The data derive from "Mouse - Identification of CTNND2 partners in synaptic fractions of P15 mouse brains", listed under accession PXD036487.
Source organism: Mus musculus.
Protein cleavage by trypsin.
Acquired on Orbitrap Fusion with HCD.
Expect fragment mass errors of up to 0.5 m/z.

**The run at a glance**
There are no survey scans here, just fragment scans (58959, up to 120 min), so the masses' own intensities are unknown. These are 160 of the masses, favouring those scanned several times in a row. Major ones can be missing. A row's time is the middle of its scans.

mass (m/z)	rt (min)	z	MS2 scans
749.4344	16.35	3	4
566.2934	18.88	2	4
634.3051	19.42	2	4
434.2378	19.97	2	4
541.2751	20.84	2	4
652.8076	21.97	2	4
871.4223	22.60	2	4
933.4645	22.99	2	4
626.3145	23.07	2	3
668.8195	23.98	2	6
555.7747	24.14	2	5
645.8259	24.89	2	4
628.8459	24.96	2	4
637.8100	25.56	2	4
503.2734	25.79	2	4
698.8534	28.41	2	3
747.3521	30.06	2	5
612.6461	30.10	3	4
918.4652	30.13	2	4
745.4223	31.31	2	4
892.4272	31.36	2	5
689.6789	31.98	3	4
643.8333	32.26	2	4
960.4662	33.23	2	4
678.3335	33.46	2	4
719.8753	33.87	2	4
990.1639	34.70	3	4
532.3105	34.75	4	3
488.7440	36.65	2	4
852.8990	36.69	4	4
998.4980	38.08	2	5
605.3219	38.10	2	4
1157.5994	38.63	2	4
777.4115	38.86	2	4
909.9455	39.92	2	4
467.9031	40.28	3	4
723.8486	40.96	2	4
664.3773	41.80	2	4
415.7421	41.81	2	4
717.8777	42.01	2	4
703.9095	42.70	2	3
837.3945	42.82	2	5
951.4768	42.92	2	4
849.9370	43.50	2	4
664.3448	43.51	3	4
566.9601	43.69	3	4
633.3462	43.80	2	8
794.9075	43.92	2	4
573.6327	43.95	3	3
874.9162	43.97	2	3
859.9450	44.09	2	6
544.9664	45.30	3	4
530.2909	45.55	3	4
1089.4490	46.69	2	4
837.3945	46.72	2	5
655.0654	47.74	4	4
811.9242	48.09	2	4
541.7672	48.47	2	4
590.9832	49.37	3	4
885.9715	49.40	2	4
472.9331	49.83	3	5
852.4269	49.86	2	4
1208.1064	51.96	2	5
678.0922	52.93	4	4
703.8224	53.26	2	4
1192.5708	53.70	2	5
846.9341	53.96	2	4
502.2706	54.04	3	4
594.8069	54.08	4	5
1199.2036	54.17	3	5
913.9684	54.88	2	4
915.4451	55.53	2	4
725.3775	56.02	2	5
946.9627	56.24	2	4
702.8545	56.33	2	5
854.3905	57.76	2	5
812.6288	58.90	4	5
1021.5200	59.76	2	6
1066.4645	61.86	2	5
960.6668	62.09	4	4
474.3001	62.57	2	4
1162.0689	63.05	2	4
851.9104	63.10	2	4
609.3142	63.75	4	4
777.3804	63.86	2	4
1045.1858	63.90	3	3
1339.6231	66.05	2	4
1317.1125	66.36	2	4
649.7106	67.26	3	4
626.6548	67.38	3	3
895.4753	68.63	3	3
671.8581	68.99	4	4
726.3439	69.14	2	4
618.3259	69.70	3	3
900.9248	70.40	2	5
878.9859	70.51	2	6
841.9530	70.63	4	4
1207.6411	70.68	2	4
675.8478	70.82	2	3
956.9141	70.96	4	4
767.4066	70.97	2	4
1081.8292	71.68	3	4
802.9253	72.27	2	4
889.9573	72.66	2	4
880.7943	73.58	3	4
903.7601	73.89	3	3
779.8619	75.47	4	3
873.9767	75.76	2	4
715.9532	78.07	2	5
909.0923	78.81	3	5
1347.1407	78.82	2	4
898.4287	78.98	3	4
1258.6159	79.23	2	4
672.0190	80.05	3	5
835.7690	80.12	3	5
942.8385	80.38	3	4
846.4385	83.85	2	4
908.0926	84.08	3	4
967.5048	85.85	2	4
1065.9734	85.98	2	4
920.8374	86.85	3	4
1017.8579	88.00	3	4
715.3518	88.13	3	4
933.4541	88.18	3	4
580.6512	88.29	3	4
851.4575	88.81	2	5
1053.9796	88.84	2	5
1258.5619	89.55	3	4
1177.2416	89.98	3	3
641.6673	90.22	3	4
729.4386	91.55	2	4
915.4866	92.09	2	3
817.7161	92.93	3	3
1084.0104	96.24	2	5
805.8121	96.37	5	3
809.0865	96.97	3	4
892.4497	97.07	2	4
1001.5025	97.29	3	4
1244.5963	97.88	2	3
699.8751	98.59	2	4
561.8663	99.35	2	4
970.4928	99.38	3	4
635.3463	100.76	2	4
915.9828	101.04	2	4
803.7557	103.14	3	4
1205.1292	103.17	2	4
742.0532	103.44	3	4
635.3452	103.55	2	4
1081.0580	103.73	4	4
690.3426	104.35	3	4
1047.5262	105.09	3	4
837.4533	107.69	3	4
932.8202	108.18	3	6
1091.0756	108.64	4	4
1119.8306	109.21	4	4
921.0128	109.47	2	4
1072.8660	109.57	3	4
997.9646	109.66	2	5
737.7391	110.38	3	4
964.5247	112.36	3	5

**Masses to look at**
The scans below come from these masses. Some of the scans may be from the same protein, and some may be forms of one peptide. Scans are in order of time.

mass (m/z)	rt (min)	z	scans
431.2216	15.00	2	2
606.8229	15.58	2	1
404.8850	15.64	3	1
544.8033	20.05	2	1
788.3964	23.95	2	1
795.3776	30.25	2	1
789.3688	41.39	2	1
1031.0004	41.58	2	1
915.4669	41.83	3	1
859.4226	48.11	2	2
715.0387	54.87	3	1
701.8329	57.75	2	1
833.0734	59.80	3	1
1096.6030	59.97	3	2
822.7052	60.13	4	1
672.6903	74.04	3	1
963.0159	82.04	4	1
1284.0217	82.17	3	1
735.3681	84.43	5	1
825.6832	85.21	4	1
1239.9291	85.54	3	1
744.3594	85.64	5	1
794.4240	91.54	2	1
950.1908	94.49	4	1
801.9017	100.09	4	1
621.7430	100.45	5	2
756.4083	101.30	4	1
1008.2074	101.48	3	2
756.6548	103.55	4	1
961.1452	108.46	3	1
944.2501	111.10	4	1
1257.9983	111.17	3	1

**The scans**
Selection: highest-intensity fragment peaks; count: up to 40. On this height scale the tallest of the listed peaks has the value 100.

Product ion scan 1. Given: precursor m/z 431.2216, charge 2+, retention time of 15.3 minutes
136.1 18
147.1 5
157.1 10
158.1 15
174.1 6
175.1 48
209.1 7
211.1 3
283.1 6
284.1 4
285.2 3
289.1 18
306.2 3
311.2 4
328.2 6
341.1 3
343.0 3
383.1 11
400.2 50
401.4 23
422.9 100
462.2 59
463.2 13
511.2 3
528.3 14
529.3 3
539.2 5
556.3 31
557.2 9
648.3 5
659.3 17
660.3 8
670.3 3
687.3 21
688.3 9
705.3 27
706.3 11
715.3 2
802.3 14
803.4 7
Peaks accounted for: 157.1 (y1-H2O), 158.1 (y1-NH3), 175.1 (y1), 289.1 (y2-NH3 or y5++), 306.2 (y2), 383.1 (b4-NH3), 400.2 (b4), 462.2 (y4), 463.2 (y4 M+1), 528.3 (a6), 539.2 (b6-NH3), 556.3 (b6), 557.2 (b6 M+1), 648.3 (y6), 659.3 (a7), 670.3 (b7-NH3), 687.3 (b7), 705.3 (y7), 706.3 (y7 M+1)
Sequences that fit:
1. RGADGVMR - 99%
Protein: Phosphatidylinositol-binding clathrin assembly protein (Picalm, Q7M6Y3)

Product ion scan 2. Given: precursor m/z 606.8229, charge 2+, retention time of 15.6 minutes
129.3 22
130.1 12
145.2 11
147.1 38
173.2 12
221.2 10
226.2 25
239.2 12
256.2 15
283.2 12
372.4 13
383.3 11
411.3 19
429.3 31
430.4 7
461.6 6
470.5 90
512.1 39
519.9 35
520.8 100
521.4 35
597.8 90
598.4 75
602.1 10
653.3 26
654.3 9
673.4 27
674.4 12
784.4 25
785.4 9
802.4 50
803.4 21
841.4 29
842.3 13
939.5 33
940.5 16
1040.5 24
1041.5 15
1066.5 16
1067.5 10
Peaks accounted for: 145.2 (a2), 147.1 (y1), 173.2 (b2), 256.2 (b3-H2O), 372.4 (y3), 411.3 (b4 or y4-H2O), 429.3 (y4), 430.4 (y4 M+1), 470.5 (y8++), 520.8 (y9++), 597.8 (precursor-H2O++), 653.3 (b6), 654.3 (b6 M+1), 673.4 (y6), 674.4 (y6 M+1), 784.4 (b7), 802.4 (y7), 803.4 (y7 M+1), 841.4 (b8), 842.3 (b8 M+1), 939.5 (y8), 940.5 (y8 M+1), 1040.5 (y9), 1041.5 (y9 M+1), 1066.5 (b10), 1067.5 (b10 M+1)
Sequences that fit:
1. ATTHEIMGPKK - 99%
Protein: Phosphatidylinositol-binding clathrin assembly protein (Picalm, Q7M6Y3)

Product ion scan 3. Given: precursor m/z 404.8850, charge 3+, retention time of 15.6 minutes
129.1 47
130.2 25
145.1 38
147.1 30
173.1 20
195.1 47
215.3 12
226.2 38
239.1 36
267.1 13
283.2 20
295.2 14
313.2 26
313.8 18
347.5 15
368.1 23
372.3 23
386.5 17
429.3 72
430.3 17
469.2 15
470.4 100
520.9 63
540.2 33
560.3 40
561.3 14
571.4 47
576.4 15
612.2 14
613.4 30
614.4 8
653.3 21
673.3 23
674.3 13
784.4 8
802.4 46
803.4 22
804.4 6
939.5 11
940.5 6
The same neutral mass as scan 2, in a different charge state and at about the same time. Shared peaks include that scan's y1, y3, y4, y6, y7, y8, y8++ and y9++.
Peaks accounted for: 129.1 (y1-H2O), 145.1 (a2), 147.1 (y1), 173.1 (b2), 215.3 (y4++), 313.8 (y8+++), 347.5 (y9+++), 372.3 (y3), 429.3 (y4), 430.3 (y4 M+1), 470.4 (y8++), 520.9 (y9++), 540.2 (b5), 560.3 (y5), 561.3 (y5 M+1), 571.4 (y10++), 653.3 (b6), 673.3 (y6), 674.3 (y6 M+1), 784.4 (b7), 802.4 (y7), 803.4 (y7 M+1), 939.5 (y8), 940.5 (y8 M+1)
Sequences that fit:
1. ATTHEIMGPKK - 99%
Protein: Phosphatidylinositol-binding clathrin assembly protein (Picalm, Q7M6Y3)

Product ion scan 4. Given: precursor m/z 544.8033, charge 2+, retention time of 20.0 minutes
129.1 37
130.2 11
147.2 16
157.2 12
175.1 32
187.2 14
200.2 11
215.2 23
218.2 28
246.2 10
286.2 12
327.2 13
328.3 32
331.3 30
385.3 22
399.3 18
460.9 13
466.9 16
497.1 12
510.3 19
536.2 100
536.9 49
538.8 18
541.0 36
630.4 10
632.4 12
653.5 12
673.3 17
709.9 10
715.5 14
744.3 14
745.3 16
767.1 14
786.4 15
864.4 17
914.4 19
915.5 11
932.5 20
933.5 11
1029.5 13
Peaks accounted for: 129.1 (a1), 157.2 (y1-H2O), 175.1 (y1), 286.2 (y2-NH3), 327.2 (b3), 466.9 (y9++), 536.2 (precursor-H2O++), 715.5 (b7), 786.4 (b8), 914.4 (b9), 932.5 (y9), 933.5 (y9 M+1)
Sequences that fit:
1. RVAAMSVAQR - 80%
2. other - 20%
Protein: ATP-dependent RNA helicase DHX15 (Dhx15, O35286), if the peptide is right

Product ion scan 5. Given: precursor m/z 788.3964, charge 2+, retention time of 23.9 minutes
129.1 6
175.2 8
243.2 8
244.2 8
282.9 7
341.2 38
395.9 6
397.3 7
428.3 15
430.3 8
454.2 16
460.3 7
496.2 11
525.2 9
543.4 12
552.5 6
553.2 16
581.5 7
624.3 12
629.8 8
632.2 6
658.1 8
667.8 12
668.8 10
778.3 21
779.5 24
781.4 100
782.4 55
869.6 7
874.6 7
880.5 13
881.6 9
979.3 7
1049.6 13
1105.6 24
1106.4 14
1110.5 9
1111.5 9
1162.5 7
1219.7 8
Peaks accounted for: 129.1 (y1-H2O), 243.2 (b3), 244.2 (y2), 341.2 (y3), 397.3 (b6-NH3), 428.3 (y4), 454.2 (b7-NH3), 553.2 (y10++), 629.8 (y13-H2O++), 667.8 (y14++), 778.3 (b10-NH3), 779.5 (precursor-H2O++), 781.4 (y7), 782.4 (y7 M+1), 880.5 (y8), 881.6 (y8 M+1), 1105.6 (y10), 1106.4 (y10 M+1), 1162.5 (y11), 1219.7 (y12)
Sequences that fit:
1. GNAGGGGPQVPQQSPPK - 99%
Protein: Protein FAM53C (Fam53c, Q8BXQ8)

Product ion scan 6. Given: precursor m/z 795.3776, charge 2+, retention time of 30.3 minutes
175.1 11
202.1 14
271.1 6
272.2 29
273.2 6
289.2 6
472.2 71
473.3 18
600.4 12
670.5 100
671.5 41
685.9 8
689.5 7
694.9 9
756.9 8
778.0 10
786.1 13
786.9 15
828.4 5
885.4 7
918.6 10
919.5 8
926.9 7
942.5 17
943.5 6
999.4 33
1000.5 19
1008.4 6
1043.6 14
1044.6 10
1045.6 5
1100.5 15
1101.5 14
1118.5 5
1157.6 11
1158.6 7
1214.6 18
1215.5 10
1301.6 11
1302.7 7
Peaks accounted for: 175.1 (y1), 202.1 (b2), 271.1 (b3-H2O), 272.2 (b3-NH3), 289.2 (b3), 472.2 (y4), 473.3 (y4 M+1), 600.4 (y5), 685.9 (y15-H2O++), 694.9 (y15++), 786.1 (precursor-H2O++), 828.4 (y7), 885.4 (y8), 942.5 (y9), 943.5 (y9 M+1), 999.4 (y10), 1000.5 (y10 M+1), 1100.5 (y11), 1118.5 (b13), 1157.6 (y12), 1158.6 (y12 M+1), 1214.6 (y13), 1215.5 (b14), 1301.6 (y14)
Sequences that fit:
1. SNSSGGTGGGDLQPSLR - 99%
Protein: Ankyrin repeat domain 50 (Ankrd50, F7BE84)

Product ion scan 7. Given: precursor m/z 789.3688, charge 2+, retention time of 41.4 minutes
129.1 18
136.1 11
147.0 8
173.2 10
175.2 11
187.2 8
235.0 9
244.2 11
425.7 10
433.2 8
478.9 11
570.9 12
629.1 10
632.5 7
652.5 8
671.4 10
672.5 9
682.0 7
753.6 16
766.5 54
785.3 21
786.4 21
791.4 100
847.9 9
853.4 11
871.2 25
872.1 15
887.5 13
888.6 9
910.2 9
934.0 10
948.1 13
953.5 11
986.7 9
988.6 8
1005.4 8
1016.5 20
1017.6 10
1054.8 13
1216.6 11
Peaks accounted for: nothing assigned
Sequences that fit: unidentified

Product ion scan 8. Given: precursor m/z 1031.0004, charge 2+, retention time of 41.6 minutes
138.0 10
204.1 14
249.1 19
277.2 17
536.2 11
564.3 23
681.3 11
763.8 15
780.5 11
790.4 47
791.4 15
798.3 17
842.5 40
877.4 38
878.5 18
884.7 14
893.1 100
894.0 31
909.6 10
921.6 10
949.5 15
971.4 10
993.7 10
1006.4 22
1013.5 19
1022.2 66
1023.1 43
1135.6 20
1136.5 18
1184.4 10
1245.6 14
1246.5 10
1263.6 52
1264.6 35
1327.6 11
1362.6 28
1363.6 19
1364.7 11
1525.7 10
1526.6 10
Peaks accounted for: 249.1 (a2), 277.2 (b2), 536.2 (b5), 564.3 (y5), 681.3 (b6-H2O), 763.8 (y13++), 780.5 (b7-H2O), 790.4 (y7), 791.4 (y7 M+1), 798.3 (b7), 842.5 (y15++), 877.4 (y8), 878.5 (y8 M+1), 893.1 (y16++), 949.5 (y17++), 1006.4 (y9), 1022.2 (precursor-H2O++), 1135.6 (y10), 1136.5 (y10 M+1), 1245.6 (y11-H2O), 1263.6 (y11), 1264.6 (y11 M+1), 1362.6 (y12), 1363.6 (y12 M+1), 1525.7 (y13), 1526.6 (y13 M+1)
Sequences that fit:
1. YLTGTYVQEESPEGGRFK - 99%
Protein: Arf-GAP with GTPase, ANK repeat and PH domain-containing protein 1 (Agap1, Q8BXK8) (or a close relative)

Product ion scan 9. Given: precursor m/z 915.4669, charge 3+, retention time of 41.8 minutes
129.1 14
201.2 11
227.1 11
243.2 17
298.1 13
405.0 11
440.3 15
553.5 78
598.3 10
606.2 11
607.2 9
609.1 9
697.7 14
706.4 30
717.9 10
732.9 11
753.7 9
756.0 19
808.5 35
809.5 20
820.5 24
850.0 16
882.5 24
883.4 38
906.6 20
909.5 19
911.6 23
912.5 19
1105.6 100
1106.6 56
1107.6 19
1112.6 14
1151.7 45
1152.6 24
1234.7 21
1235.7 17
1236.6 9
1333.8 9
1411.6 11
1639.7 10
Peaks accounted for: 129.1 (y1-H2O), 201.2 (b2), 227.1 (y2-NH3), 298.1 (b3-NH3), 405.0 (y7++), 440.3 (y8++), 553.5 (y10++), 598.3 (y5), 606.2 (b12++), 697.7 (b14-NH3++ or b14-H2O++), 706.4 (b14++), 756.0 (b15++), 808.5 (y7), 809.5 (y7 M+1), 820.5 (b16++), 909.5 (precursor-H2O+++), 1105.6 (y10), 1106.6 (y10 M+1), 1151.7 (y22++), 1234.7 (y11), 1235.7 (y11 M+1), 1333.8 (y12), 1411.6 (b14), 1639.7 (b16)
Sequences that fit:
1. AENKPGDENANAAEVEPEAPLVVRPK - 90%
Protein: G-protein coupled receptor-associated sorting protein 1 (Gprasp1, Q5U4C1)

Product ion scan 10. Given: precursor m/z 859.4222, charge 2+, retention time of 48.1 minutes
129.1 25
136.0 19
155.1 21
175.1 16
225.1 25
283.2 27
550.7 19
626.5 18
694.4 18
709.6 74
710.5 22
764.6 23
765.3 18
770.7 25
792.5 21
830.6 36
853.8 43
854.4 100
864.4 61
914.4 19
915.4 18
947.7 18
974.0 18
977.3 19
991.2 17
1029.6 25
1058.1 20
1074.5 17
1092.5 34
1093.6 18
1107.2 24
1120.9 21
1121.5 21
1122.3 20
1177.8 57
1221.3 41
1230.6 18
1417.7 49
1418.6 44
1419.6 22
Peaks accounted for: 129.1 (y1-H2O), 155.1 (b2-H2O), 283.2 (b3-H2O), 626.5 (b6), 709.6 (y13++), 764.6 (y14-H2O++), 854.4 (b8), 864.4 (y8), 977.3 (y9), 1074.5 (y10-H2O), 1092.5 (y10), 1093.6 (y10 M+1), 1417.7 (y13), 1418.6 (y13 M+1)
Sequences that fit:
1. ATQPEVDLPQSSGNFK - 90%
Protein: Sharpin (Sharpin, Q91WA6)

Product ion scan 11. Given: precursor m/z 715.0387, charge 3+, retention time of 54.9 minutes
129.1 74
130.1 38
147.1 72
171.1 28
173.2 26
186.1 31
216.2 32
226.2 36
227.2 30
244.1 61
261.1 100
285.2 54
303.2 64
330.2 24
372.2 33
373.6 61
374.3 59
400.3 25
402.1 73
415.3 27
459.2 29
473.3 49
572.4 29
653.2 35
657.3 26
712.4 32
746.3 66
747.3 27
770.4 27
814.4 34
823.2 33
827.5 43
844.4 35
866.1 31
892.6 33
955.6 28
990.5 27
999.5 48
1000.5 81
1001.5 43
Peaks accounted for: 129.1 (y1-H2O), 147.1 (y1), 171.1 (b2-H2O), 261.1 (y2), 303.2 (b3), 402.1 (b4), 459.2 (y4-NH3), 473.3 (b5 or b11++), 572.4 (b6), 657.3 (y13++), 747.3 (y7), 844.4 (y8), 955.6 (y9-NH3)
Sequences that fit:
1. STNVAVDSGGGLLKPTVASQNQ - 90%
Protein: a variant or close relative of Phosphatidylinositol-binding clathrin assembly protein (Picalm, Q7M6Y3)

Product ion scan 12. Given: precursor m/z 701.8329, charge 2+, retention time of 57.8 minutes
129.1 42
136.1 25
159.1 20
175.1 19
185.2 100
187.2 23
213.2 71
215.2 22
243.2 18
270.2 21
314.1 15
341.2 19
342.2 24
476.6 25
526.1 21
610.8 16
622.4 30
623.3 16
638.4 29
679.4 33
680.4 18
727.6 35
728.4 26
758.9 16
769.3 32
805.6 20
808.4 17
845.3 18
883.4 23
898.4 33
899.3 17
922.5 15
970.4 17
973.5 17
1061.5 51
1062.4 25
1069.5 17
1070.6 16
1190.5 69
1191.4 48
Peaks accounted for: 129.1 (y1-H2O), 136.1 (imm(Y)), 185.2 (a2), 213.2 (b2), 314.1 (a3), 342.2 (b3), 638.4 (y5), 769.3 (y6), 898.4 (y7), 899.3 (y7 M+1), 1061.5 (y8), 1062.4 (y8 M+1), 1190.5 (y9), 1191.4 (y9 M+1)
Sequences that fit:
1. VLEYEMTQFDK - 99%
Protein: Ankyrin repeat domain 50 (Ankrd50, F7BE84)

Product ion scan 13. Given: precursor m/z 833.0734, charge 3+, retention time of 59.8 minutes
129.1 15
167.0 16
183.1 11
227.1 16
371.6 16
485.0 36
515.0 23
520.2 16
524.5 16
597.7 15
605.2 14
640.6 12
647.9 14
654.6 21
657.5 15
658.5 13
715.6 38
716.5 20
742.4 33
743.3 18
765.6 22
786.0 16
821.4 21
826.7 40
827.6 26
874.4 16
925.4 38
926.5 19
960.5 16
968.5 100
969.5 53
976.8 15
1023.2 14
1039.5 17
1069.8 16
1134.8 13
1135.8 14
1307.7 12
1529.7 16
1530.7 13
Peaks accounted for: 227.1 (b2-NH3), 371.6 (y8++), 485.0 (y10++), 520.2 (y11++), 742.4 (y8), 743.3 (y8 M+1), 765.6 (b15++), 826.7 (precursor-H2O+++), 925.4 (b9), 926.5 (b9 M+1), 968.5 (y10), 969.5 (y10 M+1), 1039.5 (y11), 1529.7 (b15), 1530.7 (b15 M+1)
Sequences that fit:
1. SRSPVDSPVPASMFAPEPSSPGAAR - 90%
Protein: GTP-binding protein 1 (Gtpbp1, O08582)

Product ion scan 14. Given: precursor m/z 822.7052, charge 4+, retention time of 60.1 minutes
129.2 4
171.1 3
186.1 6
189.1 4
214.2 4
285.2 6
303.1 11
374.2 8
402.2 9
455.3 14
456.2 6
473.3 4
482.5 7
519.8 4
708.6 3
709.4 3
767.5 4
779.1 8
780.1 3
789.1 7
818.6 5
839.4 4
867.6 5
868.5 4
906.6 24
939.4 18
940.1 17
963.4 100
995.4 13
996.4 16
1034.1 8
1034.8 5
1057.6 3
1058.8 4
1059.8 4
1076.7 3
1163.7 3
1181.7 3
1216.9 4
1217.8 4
Peaks accounted for: 129.2 (y1-H2O), 171.1 (b2-H2O), 189.1 (b2), 285.2 (b3-H2O), 303.1 (b3), 374.2 (a4), 402.2 (b4), 455.3 (y4), 473.3 (b5), 482.5 (y9++), 767.5 (y7), 906.6 (y27+++), 939.4 (y28+++ or b29-H2O+++), 995.4 (y19++), 996.4 (y30+++), 1076.7 (y10), 1163.7 (y11)
Sequences that fit:
1. STNVAVDSGGGLLKPTVASQNQSLPVAKLPPNK - 90%
Protein: a variant or close relative of Phosphatidylinositol-binding clathrin assembly protein (Picalm, Q7M6Y3)

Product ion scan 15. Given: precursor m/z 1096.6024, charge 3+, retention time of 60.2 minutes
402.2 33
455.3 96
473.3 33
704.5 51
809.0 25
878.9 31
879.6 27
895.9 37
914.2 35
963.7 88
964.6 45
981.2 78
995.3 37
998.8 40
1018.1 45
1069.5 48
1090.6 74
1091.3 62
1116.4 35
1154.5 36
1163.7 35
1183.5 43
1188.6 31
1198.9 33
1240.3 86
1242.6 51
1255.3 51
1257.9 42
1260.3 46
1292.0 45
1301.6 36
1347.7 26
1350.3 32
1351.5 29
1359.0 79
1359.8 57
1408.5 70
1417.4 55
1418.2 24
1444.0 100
Same neutral mass as scan 14, in a different charge state and at about the same time. The peaks in common include scan 14's b4, b5, y4, y11 and y19++.
Peaks accounted for: 402.2 (b4), 455.3 (y4), 473.3 (b5), 895.9 (y17++), 963.7 (y9), 964.6 (y9 M+1), 995.3 (y19++), 1163.7 (y11), 1257.9 (y25++), 1292.0 (y12), 1301.6 (y26++), 1359.0 (y27++), 1408.5 (y28++), 1417.4 (b29++), 1444.0 (y29++)
Sequences that fit:
1. STNVAVDSGGGLLKPTVASQNQSLPVAKLPPNK - 90%
Protein: a variant or close relative of Phosphatidylinositol-binding clathrin assembly protein (Picalm, Q7M6Y3)

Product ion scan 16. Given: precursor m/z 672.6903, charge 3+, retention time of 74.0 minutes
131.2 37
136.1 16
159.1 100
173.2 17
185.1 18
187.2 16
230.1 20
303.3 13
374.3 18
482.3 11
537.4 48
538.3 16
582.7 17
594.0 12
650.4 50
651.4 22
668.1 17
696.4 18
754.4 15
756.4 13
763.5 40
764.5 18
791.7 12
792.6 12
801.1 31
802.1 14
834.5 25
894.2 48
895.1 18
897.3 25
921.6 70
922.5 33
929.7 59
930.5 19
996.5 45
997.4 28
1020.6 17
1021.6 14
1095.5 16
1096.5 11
Peaks accounted for: 131.2 (a2), 136.1 (imm(Y)), 230.1 (b3), 303.3 (y3), 374.3 (y4), 537.4 (y5), 538.3 (y5 M+1), 650.4 (y6), 651.4 (y6 M+1), 763.5 (y7), 764.5 (y7 M+1), 801.1 (y16++), 834.5 (y8), 894.2 (y17++), 897.3 (b9), 921.6 (y9), 922.5 (y9 M+1), 929.7 (y18++), 996.5 (b10), 997.4 (b10 M+1), 1020.6 (y10), 1021.6 (y10 M+1), 1095.5 (b11), 1096.5 (b11 M+1)
Sequences that fit:
1. SAAWGGHTEVVSALLYAGVK - 99%
Protein: Ankyrin repeat domain 50 (Ankrd50, F7BE84)

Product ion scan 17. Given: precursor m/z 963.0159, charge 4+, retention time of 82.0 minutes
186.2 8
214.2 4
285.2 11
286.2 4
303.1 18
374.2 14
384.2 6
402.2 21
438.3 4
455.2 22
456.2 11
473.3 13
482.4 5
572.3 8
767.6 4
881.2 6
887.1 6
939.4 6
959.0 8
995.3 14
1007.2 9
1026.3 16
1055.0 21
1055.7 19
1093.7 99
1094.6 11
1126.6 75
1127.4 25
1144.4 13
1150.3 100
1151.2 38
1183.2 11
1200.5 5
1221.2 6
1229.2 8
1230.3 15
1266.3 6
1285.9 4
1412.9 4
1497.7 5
Peaks accounted for: 285.2 (b3-H2O or y5++), 303.1 (b3), 374.2 (a4), 402.2 (b4), 438.3 (y4-NH3), 455.2 (y4), 473.3 (b5), 482.4 (y9++), 572.3 (b6), 995.3 (y19++), 1007.2 (y29+++), 1026.3 (y30+++), 1055.0 (y31+++), 1093.7 (y32+++), 1126.6 (y33+++), 1183.2 (y35+++), 1200.5 (y23++), 1229.2 (y24++), 1285.9 (y25++)
Sequences that fit:
1. STNVAVDSGGFDELGGLLKPTVASQNQSLPVAKLPPNK - 90%
Protein: Phosphatidylinositol-binding clathrin assembly protein (Picalm, Q7M6Y3)

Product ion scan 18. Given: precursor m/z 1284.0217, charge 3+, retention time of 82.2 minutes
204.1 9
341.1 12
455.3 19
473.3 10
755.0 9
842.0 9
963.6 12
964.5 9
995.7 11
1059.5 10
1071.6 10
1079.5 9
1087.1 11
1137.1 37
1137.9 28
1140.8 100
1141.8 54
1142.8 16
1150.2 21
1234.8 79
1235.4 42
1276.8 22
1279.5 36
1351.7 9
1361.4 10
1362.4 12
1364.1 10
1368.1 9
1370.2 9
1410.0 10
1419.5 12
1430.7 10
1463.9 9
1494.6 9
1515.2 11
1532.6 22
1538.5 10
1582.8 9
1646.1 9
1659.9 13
Peaks accounted for: 341.1 (y3-NH3), 455.3 (y4), 473.3 (b5), 963.6 (y9), 964.5 (y9 M+1), 1059.5 (y20++ or y10-NH3), 1079.5 (b22++), 1235.4 (b37+++), 1276.8 (y25-H2O++), 1279.5 (b13), 1538.5 (y30++)
Sequences that fit:
1. STNVAVDSGGFDELGGLLKPTVASQNQSLPVAKLPPNK picked at isotope +1 - 55%
2. other - 45%
Protein: Phosphatidylinositol-binding clathrin assembly protein (Picalm, Q7M6Y3), if the peptide is right

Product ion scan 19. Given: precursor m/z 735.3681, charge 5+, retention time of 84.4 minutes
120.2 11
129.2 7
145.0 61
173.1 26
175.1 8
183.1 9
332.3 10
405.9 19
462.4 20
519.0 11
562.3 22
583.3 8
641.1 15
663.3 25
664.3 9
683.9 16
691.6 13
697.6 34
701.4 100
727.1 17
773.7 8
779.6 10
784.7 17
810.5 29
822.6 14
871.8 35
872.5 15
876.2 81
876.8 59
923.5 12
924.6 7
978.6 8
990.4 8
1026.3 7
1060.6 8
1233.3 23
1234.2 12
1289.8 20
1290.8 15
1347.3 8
Peaks accounted for: 120.2 (imm(F)), 175.1 (y1), 462.4 (b9++), 641.1 (b19+++), 822.6 (y22+++), 876.2 (b17++), 876.8 (y15++), 923.5 (b9 or b18-H2O++), 1233.3 (y22++), 1289.8 (b25++)
Sequences that fit:
1. [-17.0265]-QLPCNCHGSMPGKTAIELGPLWSSSLFNTGFLKR - 60%
2. other - 40%
Protein: tRNA (guanine(27)-N(2))-dimethyltransferase (Trmt1l, A2RSY6), if the peptide is right

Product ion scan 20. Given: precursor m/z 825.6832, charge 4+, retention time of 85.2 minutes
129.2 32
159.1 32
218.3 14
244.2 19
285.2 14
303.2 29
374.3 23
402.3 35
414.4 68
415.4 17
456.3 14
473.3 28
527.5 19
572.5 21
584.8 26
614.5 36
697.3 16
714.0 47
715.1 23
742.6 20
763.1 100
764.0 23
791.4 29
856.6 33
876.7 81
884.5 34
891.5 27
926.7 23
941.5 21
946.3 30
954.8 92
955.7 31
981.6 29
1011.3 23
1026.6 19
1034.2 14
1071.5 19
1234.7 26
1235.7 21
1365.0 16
Relative to scan 17, the neutral mass is about 549.33 Da lighter. The peaks in common include that scan's b3, b4, b5 and b6. Shifted by that mass, divided by the ion's charge: scan 17's y24++ to 954.8 (y19++ here), y25++ to 1011.3 (y20++ here).
Peaks accounted for: 129.2 (y1-H2O), 159.1 (y3++), 218.3 (y2), 285.2 (b3-H2O), 303.2 (b3), 374.3 (a4), 402.3 (b4), 414.4 (y4), 415.4 (y4 M+1), 456.3 (b5-NH3), 473.3 (b5), 527.5 (y5), 572.5 (b6), 614.5 (y6), 742.6 (y7), 856.6 (y8), 954.8 (y19++), 1011.3 (y20++), 1071.5 (y10), 1365.0 (y27++)
Sequences that fit:
1. STNVAVDSGGFDELGGLLKPTVASQNQSLPVAK - 90%
Protein: Phosphatidylinositol-binding clathrin assembly protein (Picalm, Q7M6Y3)

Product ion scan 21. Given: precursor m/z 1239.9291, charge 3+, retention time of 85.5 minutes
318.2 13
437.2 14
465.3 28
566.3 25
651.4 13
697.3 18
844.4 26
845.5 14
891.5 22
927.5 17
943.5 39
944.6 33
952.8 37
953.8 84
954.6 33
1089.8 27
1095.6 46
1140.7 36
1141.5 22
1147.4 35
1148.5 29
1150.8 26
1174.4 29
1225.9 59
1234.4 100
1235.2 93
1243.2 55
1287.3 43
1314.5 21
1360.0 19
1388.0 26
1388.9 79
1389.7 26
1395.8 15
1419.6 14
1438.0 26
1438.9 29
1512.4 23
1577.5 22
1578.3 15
Peaks accounted for: 318.2 (y3), 437.2 (b4), 465.3 (y4), 566.3 (b5), 651.4 (y6), 697.3 (b6), 844.4 (b7), 845.5 (b7 M+1), 927.5 (y8), 943.5 (b8), 952.8 (y18++), 1140.7 (y32+++), 1147.4 (b22++ or b10), 1150.8 (y22++), 1360.0 (y26++), 1388.0 (y27++), 1438.0 (y28++)
Sequences that fit:
1. TPTHEMFVGFSPSPVAQPHSSAGLNVDFESVFGNK - 90%
Protein: Phosphatidylinositol-binding clathrin assembly protein (Picalm, Q7M6Y3)

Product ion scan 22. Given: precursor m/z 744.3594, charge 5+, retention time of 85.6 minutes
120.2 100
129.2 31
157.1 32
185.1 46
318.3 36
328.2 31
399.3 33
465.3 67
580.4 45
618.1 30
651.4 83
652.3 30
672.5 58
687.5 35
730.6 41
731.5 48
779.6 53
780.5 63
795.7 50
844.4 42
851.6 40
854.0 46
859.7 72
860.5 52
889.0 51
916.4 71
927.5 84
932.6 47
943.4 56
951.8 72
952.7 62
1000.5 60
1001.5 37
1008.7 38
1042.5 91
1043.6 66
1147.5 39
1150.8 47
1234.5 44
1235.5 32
Same neutral mass as scan 21, in a different charge state and at about the same time. The peaks in common include scan 21's b7, b8, y3, y4, y6, y8 and y22++.
Peaks accounted for: 120.2 (imm(F)), 318.3 (y3), 465.3 (y4), 618.1 (b11++), 651.4 (y6), 652.3 (y6 M+1), 780.5 (y7), 844.4 (b7), 927.5 (y8), 943.4 (b8), 1000.5 (b9), 1001.5 (b9 M+1), 1042.5 (y9), 1043.6 (y9 M+1), 1147.5 (b10 or b22++), 1150.8 (y22++), 1234.5 (b11), 1235.5 (b11 M+1)
Sequences that fit:
1. TPTHEMFVGFSPSPVAQPHSSAGLNVDFESVFGNK - 90%
Protein: Phosphatidylinositol-binding clathrin assembly protein (Picalm, Q7M6Y3)

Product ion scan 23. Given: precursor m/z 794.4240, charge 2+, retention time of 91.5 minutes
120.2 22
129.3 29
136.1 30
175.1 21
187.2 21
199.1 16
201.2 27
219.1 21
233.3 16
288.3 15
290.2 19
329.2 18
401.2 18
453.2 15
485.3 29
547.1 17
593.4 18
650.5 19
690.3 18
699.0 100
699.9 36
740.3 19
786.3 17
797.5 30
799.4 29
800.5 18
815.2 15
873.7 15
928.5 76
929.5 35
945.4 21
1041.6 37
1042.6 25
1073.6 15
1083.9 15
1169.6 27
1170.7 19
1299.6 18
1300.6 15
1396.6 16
Peaks accounted for: 175.1 (y1), 201.2 (b2-H2O), 219.1 (b2), 288.3 (y2), 290.2 (b3), 401.2 (y3 or b4-H2O), 547.1 (b5), 799.4 (y7), 800.5 (y7 M+1), 928.5 (y8), 929.5 (y8 M+1), 1041.6 (y9), 1042.6 (y9 M+1), 1169.6 (y10), 1170.7 (y10 M+1), 1396.6 (b13-NH3)
Sequences that fit:
1. SMAEQIEADVILLR - 99%
Protein: GTP-binding protein 1 (Gtpbp1, O08582)

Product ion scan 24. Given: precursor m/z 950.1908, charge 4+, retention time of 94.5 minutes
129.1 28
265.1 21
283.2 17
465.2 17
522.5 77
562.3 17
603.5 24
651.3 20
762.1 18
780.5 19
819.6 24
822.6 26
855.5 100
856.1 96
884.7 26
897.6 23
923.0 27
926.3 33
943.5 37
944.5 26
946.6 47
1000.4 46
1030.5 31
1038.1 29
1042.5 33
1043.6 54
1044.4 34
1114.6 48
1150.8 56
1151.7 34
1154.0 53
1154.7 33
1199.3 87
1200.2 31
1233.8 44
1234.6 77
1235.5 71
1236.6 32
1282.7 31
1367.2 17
Peaks accounted for: 129.1 (y1-H2O), 465.2 (y4), 603.5 (y17+++), 651.3 (y6), 780.5 (y7), 855.5 (y24+++), 884.7 (y25+++), 943.5 (b8), 944.5 (b8 M+1), 1000.4 (b9), 1042.5 (y9), 1150.8 (y22++), 1233.8 (y24-H3PO4++ or y23++), 1234.6 (b11), 1235.5 (b11 M+1), 1282.7 (y24++)
Sequences that fit:
1. TPTHEMFVGFSPS[+79.9663]PVAQPHSSAGLNVDFESVFGNK - 25%
2. TPTHEMFVGFSPSPVAQPHSS[+79.9663]AGLNVDFESVFGNK - 20%
3. TPTHEMFVGFSPSPVAQPHS[+79.9663]SAGLNVDFESVFGNK - 20%
4. other - 35%
These differ only in where the modification sits.
Protein: Phosphatidylinositol-binding clathrin assembly protein (Picalm, Q7M6Y3), if the peptide is right

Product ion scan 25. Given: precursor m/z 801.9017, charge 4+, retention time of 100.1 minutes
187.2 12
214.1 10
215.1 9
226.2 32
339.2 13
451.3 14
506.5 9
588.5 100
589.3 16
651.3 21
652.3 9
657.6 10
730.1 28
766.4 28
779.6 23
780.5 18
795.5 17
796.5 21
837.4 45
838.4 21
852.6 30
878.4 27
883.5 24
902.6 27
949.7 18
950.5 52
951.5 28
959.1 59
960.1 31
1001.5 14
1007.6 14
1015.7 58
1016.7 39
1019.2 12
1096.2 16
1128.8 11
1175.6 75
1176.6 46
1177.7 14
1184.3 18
Peaks accounted for: 226.2 (y3++), 451.3 (y3), 506.5 (b8++), 588.5 (y10++), 651.3 (y5), 652.3 (y5 M+1), 730.1 (b12++), 766.4 (y6), 795.5 (b13++), 837.4 (y7), 838.4 (y7 M+1), 852.6 (b14++), 883.5 (b7), 950.5 (y8), 951.5 (y8 M+1), 959.1 (b16++), 1015.7 (b17++), 1175.6 (y10), 1176.6 (y10 M+1)
Sequences that fit:
1. KHLDYLIQCTNEMNVNIPQLADSLFER - 99%
Protein: Phosphatidylinositol-binding clathrin assembly protein (Picalm, Q7M6Y3)

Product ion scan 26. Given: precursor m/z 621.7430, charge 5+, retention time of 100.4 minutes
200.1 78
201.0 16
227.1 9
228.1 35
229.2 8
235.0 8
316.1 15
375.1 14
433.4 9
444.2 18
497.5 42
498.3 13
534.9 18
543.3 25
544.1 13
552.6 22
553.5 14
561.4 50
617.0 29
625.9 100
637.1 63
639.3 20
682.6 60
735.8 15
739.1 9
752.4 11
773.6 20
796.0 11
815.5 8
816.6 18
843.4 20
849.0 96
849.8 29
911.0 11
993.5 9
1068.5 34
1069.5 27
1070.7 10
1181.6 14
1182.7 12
Peaks accounted for: 200.1 (a2), 228.1 (b2), 375.1 (b3), 433.4 (y7++), 444.2 (b4-H2O), 497.5 (y9++), 543.3 (b5-H2O), 561.4 (b5 or y10++), 625.9 (y11++), 639.3 (y5), 682.6 (y12++), 735.8 (y19+++), 739.1 (y13++), 752.4 (y6), 773.6 (y20+++), 816.6 (y21+++), 849.0 (y22+++), 911.0 (y16++ or y24+++), 993.5 (y9)
Sequences that fit:
1. NIFSVPEIVRETQDLIEQGALLQAHRK - 99%
Protein: Exocyst complex component 3 (Exoc3, Q6KAR6)

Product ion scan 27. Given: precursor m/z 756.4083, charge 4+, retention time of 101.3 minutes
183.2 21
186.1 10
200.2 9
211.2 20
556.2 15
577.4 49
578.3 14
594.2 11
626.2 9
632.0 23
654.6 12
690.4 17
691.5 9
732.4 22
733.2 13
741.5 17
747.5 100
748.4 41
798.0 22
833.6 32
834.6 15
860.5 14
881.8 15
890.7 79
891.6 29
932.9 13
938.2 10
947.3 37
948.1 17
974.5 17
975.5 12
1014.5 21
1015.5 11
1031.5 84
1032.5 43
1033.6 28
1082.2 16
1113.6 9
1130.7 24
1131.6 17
Peaks accounted for: 183.2 (a2), 211.2 (b2), 577.4 (y6), 578.3 (y6 M+1), 654.6 (b12++), 690.4 (y7), 691.5 (y7 M+1), 741.5 (b14++), 747.5 (y8), 748.4 (y8 M+1), 798.0 (b15++), 833.6 (b16++), 860.5 (y9), 890.7 (b17++), 938.2 (b18-H2O++ or y28+++), 947.3 (b18++), 974.5 (y10), 975.5 (y10 M+1), 1014.5 (y11-NH3), 1015.5 (y11-NH3 M+1), 1031.5 (y11), 1032.5 (y11 M+1), 1082.2 (b21++), 1113.6 (y12-NH3), 1130.7 (y12), 1131.6 (y12 M+1)
Sequences that fit:
1. LPPNKLVSDDLDSSLANLVGNLGIGNGTTK - 90%
Protein: Phosphatidylinositol-binding clathrin assembly protein (Picalm, Q7M6Y3)

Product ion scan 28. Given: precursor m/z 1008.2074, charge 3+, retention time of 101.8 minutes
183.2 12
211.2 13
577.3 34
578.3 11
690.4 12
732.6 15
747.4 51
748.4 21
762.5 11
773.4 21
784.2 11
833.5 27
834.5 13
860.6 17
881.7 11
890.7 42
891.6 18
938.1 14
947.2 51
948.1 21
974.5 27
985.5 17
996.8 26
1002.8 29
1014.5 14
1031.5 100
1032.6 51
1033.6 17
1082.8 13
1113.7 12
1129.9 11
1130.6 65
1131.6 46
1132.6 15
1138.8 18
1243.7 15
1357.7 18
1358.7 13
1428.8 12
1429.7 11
The same neutral mass as scan 27, at another charge and at about the same time. Recurring here: scan 27's b18++, y6, y7, y8, y9, y10, y11 and y12.
Peaks accounted for: 183.2 (a2), 211.2 (b2), 577.3 (y6), 578.3 (y6 M+1), 690.4 (y7), 747.4 (y8), 748.4 (y8 M+1), 762.5 (b7), 833.5 (b16++), 860.6 (y9), 881.7 (b17-H2O++), 890.7 (b17++), 938.1 (b18-H2O++ or y28+++), 947.2 (b18++), 974.5 (y10), 996.8 (b19++), 1014.5 (y11-NH3), 1031.5 (y11), 1032.6 (y11 M+1), 1130.6 (y12), 1131.6 (y12 M+1), 1138.8 (b22++), 1243.7 (y13), 1357.7 (y14), 1358.7 (y14 M+1), 1428.8 (y15), 1429.7 (y15 M+1)
Sequences that fit:
1. LPPNKLVSDDLDSSLANLVGNLGIGNGTTK - 90%
Protein: Phosphatidylinositol-binding clathrin assembly protein (Picalm, Q7M6Y3)

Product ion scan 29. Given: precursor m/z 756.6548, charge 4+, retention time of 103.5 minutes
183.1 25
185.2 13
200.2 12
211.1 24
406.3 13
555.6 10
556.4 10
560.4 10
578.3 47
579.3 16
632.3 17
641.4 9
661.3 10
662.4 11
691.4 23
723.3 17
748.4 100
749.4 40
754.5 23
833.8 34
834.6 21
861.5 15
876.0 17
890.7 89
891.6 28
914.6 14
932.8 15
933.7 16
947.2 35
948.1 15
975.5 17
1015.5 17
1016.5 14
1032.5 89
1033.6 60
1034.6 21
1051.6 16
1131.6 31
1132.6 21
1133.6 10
Against scan 27, this peptide measures about 0.99 Da heavier. Shared peaks include scan 27's b2, b16++, b17++ and b18++.
Peaks accounted for: 183.1 (a2), 211.1 (b2), 406.3 (y4), 560.4 (y6-H2O), 578.3 (y6), 579.3 (y6 M+1), 691.4 (y7), 748.4 (y8), 749.4 (y8 M+1), 833.8 (b16++), 861.5 (y9), 890.7 (b17++), 947.2 (b18++), 975.5 (y10), 1015.5 (y11-NH3), 1016.5 (y11-NH3 M+1), 1032.5 (y11), 1033.6 (y11 M+1), 1051.6 (a10), 1131.6 (y12), 1132.6 (y12 M+1)
Sequences that fit:
1. LPPNKLVSDDLDSSLANLVGNLGIGN[+0.9840]GTTK - 85%
2. other - 15%
Protein: Phosphatidylinositol-binding clathrin assembly protein (Picalm, Q7M6Y3)

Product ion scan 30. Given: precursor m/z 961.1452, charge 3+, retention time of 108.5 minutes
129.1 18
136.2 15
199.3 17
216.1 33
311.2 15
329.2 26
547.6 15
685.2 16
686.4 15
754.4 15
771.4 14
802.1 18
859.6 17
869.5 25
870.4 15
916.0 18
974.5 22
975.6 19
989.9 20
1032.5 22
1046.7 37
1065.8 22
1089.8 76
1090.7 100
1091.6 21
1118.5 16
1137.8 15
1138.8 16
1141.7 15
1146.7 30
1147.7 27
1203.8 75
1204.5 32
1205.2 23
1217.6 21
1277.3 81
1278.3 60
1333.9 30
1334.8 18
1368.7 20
Peaks accounted for: 136.2 (imm(Y)), 216.1 (b2), 311.2 (b3-H2O), 329.2 (b3), 754.4 (y6), 802.1 (y14++), 859.6 (y15++), 869.5 (y7), 870.4 (y7 M+1), 916.0 (y16++), 989.9 (y17++), 1032.5 (y8), 1046.7 (y18++), 1089.8 (y19++), 1146.7 (y20++), 1203.8 (y21++), 1217.6 (y10), 1277.3 (y22++), 1333.9 (y23++)
Sequences that fit:
1. NTLFNLSNFLDKSGLQGYDMSTFIR - 99%
Protein: Phosphatidylinositol-binding clathrin assembly protein (Picalm, Q7M6Y3)

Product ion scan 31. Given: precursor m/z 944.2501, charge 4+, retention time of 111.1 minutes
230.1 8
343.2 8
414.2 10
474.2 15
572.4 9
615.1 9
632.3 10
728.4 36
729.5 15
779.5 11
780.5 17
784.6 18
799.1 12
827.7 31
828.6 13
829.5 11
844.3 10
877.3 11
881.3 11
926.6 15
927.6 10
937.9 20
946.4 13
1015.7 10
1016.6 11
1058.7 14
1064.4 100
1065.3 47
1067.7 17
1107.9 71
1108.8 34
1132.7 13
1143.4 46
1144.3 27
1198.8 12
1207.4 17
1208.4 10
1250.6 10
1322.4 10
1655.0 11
Peaks accounted for: 230.1 (b2), 343.2 (b3), 414.2 (y4-NH3 or y8++), 474.2 (b4), 728.4 (y7), 729.5 (y7 M+1), 827.7 (y15++ or y8), 877.3 (y16++), 881.3 (y24+++), 926.6 (y9), 927.6 (y9 M+1), 946.4 (b8), 1015.7 (y18++), 1064.4 (y19++), 1107.9 (y20++), 1143.4 (y21++), 1207.4 (y22++)
Sequences that fit:
1. QTIMETLEQGPMQASPNYVPIFKEIVVPSLNVAK picked at isotope +2 - 70%
2. QTIMETLEQGPMQASPNYVPIFKEIVVPSLN[+0.9840]VAK picked at isotope +1 - 15%
3. other - 15%
The 1 Da shift has two readings: isotope or deamidation.
Protein: Exocyst complex component 3 (Exoc3, Q6KAR6)

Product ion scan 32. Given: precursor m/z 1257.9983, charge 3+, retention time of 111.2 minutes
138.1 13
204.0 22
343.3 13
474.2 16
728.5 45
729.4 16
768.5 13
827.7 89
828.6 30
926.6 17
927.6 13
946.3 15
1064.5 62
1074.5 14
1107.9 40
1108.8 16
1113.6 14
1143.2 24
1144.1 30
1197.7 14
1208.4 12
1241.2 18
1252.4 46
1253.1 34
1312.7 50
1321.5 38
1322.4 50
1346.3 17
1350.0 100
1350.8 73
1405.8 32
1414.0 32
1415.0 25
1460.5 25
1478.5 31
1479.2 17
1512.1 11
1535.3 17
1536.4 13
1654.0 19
Peaks accounted for: 343.3 (b3), 474.2 (b4), 728.5 (y7), 729.4 (y7 M+1), 827.7 (y8), 828.6 (y8 M+1), 926.6 (y9), 946.3 (b8), 1064.5 (y19++), 1074.5 (b9), 1107.9 (y20++), 1113.6 (b10-H2O), 1143.2 (y21++), 1144.1 (y31+++), 1252.4 (precursor-H2O+++), 1321.5 (y24++), 1350.0 (y25++), 1414.0 (y26++), 1478.5 (y27++), 1535.3 (y28++), 1654.0 (y15)
Sequences that fit:
1. QTIMETLEQGPMQASPNYVPIFKEIVVPSLNVAK - 90%
Protein: Exocyst complex component 3 (Exoc3, Q6KAR6)

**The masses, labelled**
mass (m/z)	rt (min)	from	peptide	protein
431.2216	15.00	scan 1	RGADGVMR	Picalm
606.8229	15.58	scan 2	ATTHEIMGPKK	Picalm
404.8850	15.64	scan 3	ATTHEIMGPKK	Picalm
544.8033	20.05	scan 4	RVAAMSVAQR (uncertain)	Dhx15, if the peptide is right
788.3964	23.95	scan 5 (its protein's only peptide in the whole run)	GNAGGGGPQVPQQSPPK	Fam53c (rests on one peptide)
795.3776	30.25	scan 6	SNSSGGTGGGDLQPSLR	Ankrd50
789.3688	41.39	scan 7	unknown	-
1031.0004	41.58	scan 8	YLTGTYVQEESPEGGRFK	Agap1 (or a close relative)
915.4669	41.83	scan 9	AENKPGDENANAAEVEPEAPLVVRPK	Gprasp1
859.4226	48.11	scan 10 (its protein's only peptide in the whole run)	ATQPEVDLPQSSGNFK	Sharpin (rests on one peptide)
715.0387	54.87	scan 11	STNVAVDSGGGLLKPTVASQNQ	a variant or close relative of Picalm
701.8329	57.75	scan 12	VLEYEMTQFDK	Ankrd50
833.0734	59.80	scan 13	SRSPVDSPVPASMFAPEPSSPGAAR	Gtpbp1
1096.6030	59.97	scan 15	STNVAVDSGGGLLKPTVASQNQSLPVAKLPPNK	a variant or close relative of Picalm
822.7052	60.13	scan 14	STNVAVDSGGGLLKPTVASQNQSLPVAKLPPNK	a variant or close relative of Picalm
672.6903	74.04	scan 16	SAAWGGHTEVVSALLYAGVK	Ankrd50
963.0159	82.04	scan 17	STNVAVDSGGFDELGGLLKPTVASQNQSLPVAKLPPNK	Picalm
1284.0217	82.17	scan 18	STNVAVDSGGFDELGGLLKPTVASQNQSLPVAKLPPNK picked at isotope +1 (uncertain)	Picalm, if the peptide is right
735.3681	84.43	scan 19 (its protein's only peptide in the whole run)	[-17.0265]-QLPCNCHGSMPGKTAIELGPLWSSSLFNTGFLKR (uncertain)	Trmt1l, if the peptide is right (rests on one peptide)
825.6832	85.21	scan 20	STNVAVDSGGFDELGGLLKPTVASQNQSLPVAK	Picalm
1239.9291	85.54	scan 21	TPTHEMFVGFSPSPVAQPHSSAGLNVDFESVFGNK	Picalm
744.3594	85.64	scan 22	TPTHEMFVGFSPSPVAQPHSSAGLNVDFESVFGNK	Picalm
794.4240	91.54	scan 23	SMAEQIEADVILLR	Gtpbp1
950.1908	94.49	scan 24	TPTHEMFVGFSPS[+79.9663]PVAQPHSSAGLNVDFESVFGNK (only a guess)	Picalm, if the peptide is right
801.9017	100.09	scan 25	KHLDYLIQCTNEMNVNIPQLADSLFER	Picalm
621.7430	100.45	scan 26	NIFSVPEIVRETQDLIEQGALLQAHRK	Exoc3
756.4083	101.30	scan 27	LPPNKLVSDDLDSSLANLVGNLGIGNGTTK	Picalm
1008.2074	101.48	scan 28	LPPNKLVSDDLDSSLANLVGNLGIGNGTTK	Picalm
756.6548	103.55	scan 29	LPPNKLVSDDLDSSLANLVGNLGIGN[+0.9840]GTTK	Picalm
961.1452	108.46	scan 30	NTLFNLSNFLDKSGLQGYDMSTFIR	Picalm
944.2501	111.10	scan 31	QTIMETLEQGPMQASPNYVPIFKEIVVPSLNVAK picked at isotope +2 (uncertain)	Exoc3
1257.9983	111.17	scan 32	QTIMETLEQGPMQASPNYVPIFKEIVVPSLNVAK	Exoc3

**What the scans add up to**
- Scans 1, 2, 3, 11, 14, 15, 17, 20, 21, 22, 25, 27, 28, 29 and 30: 10 peptides of Phosphatidylinositol-binding clathrin assembly protein (Picalm, Q7M6Y3) or of its close relatives. Scans 18 and 24 may belong here too.
- Scans 6, 12 and 16: 3 peptides of Ankyrin repeat domain 50 (Ankrd50, F7BE84). These scans cover residues 580-599, 1098-1114 and 1259-1269 of its 1390 residues.
- Scans 13 and 23: 2 peptides of GTP-binding protein 1 (Gtpbp1, O08582). These scans cover residues 6-30 and 122-135 of its 668 residues.
- Scans 26, 31 and 32: 2 peptides of Exocyst complex component 3 (Exoc3, Q6KAR6). These scans cover residues 128-154 and 719-752 of its 755 residues.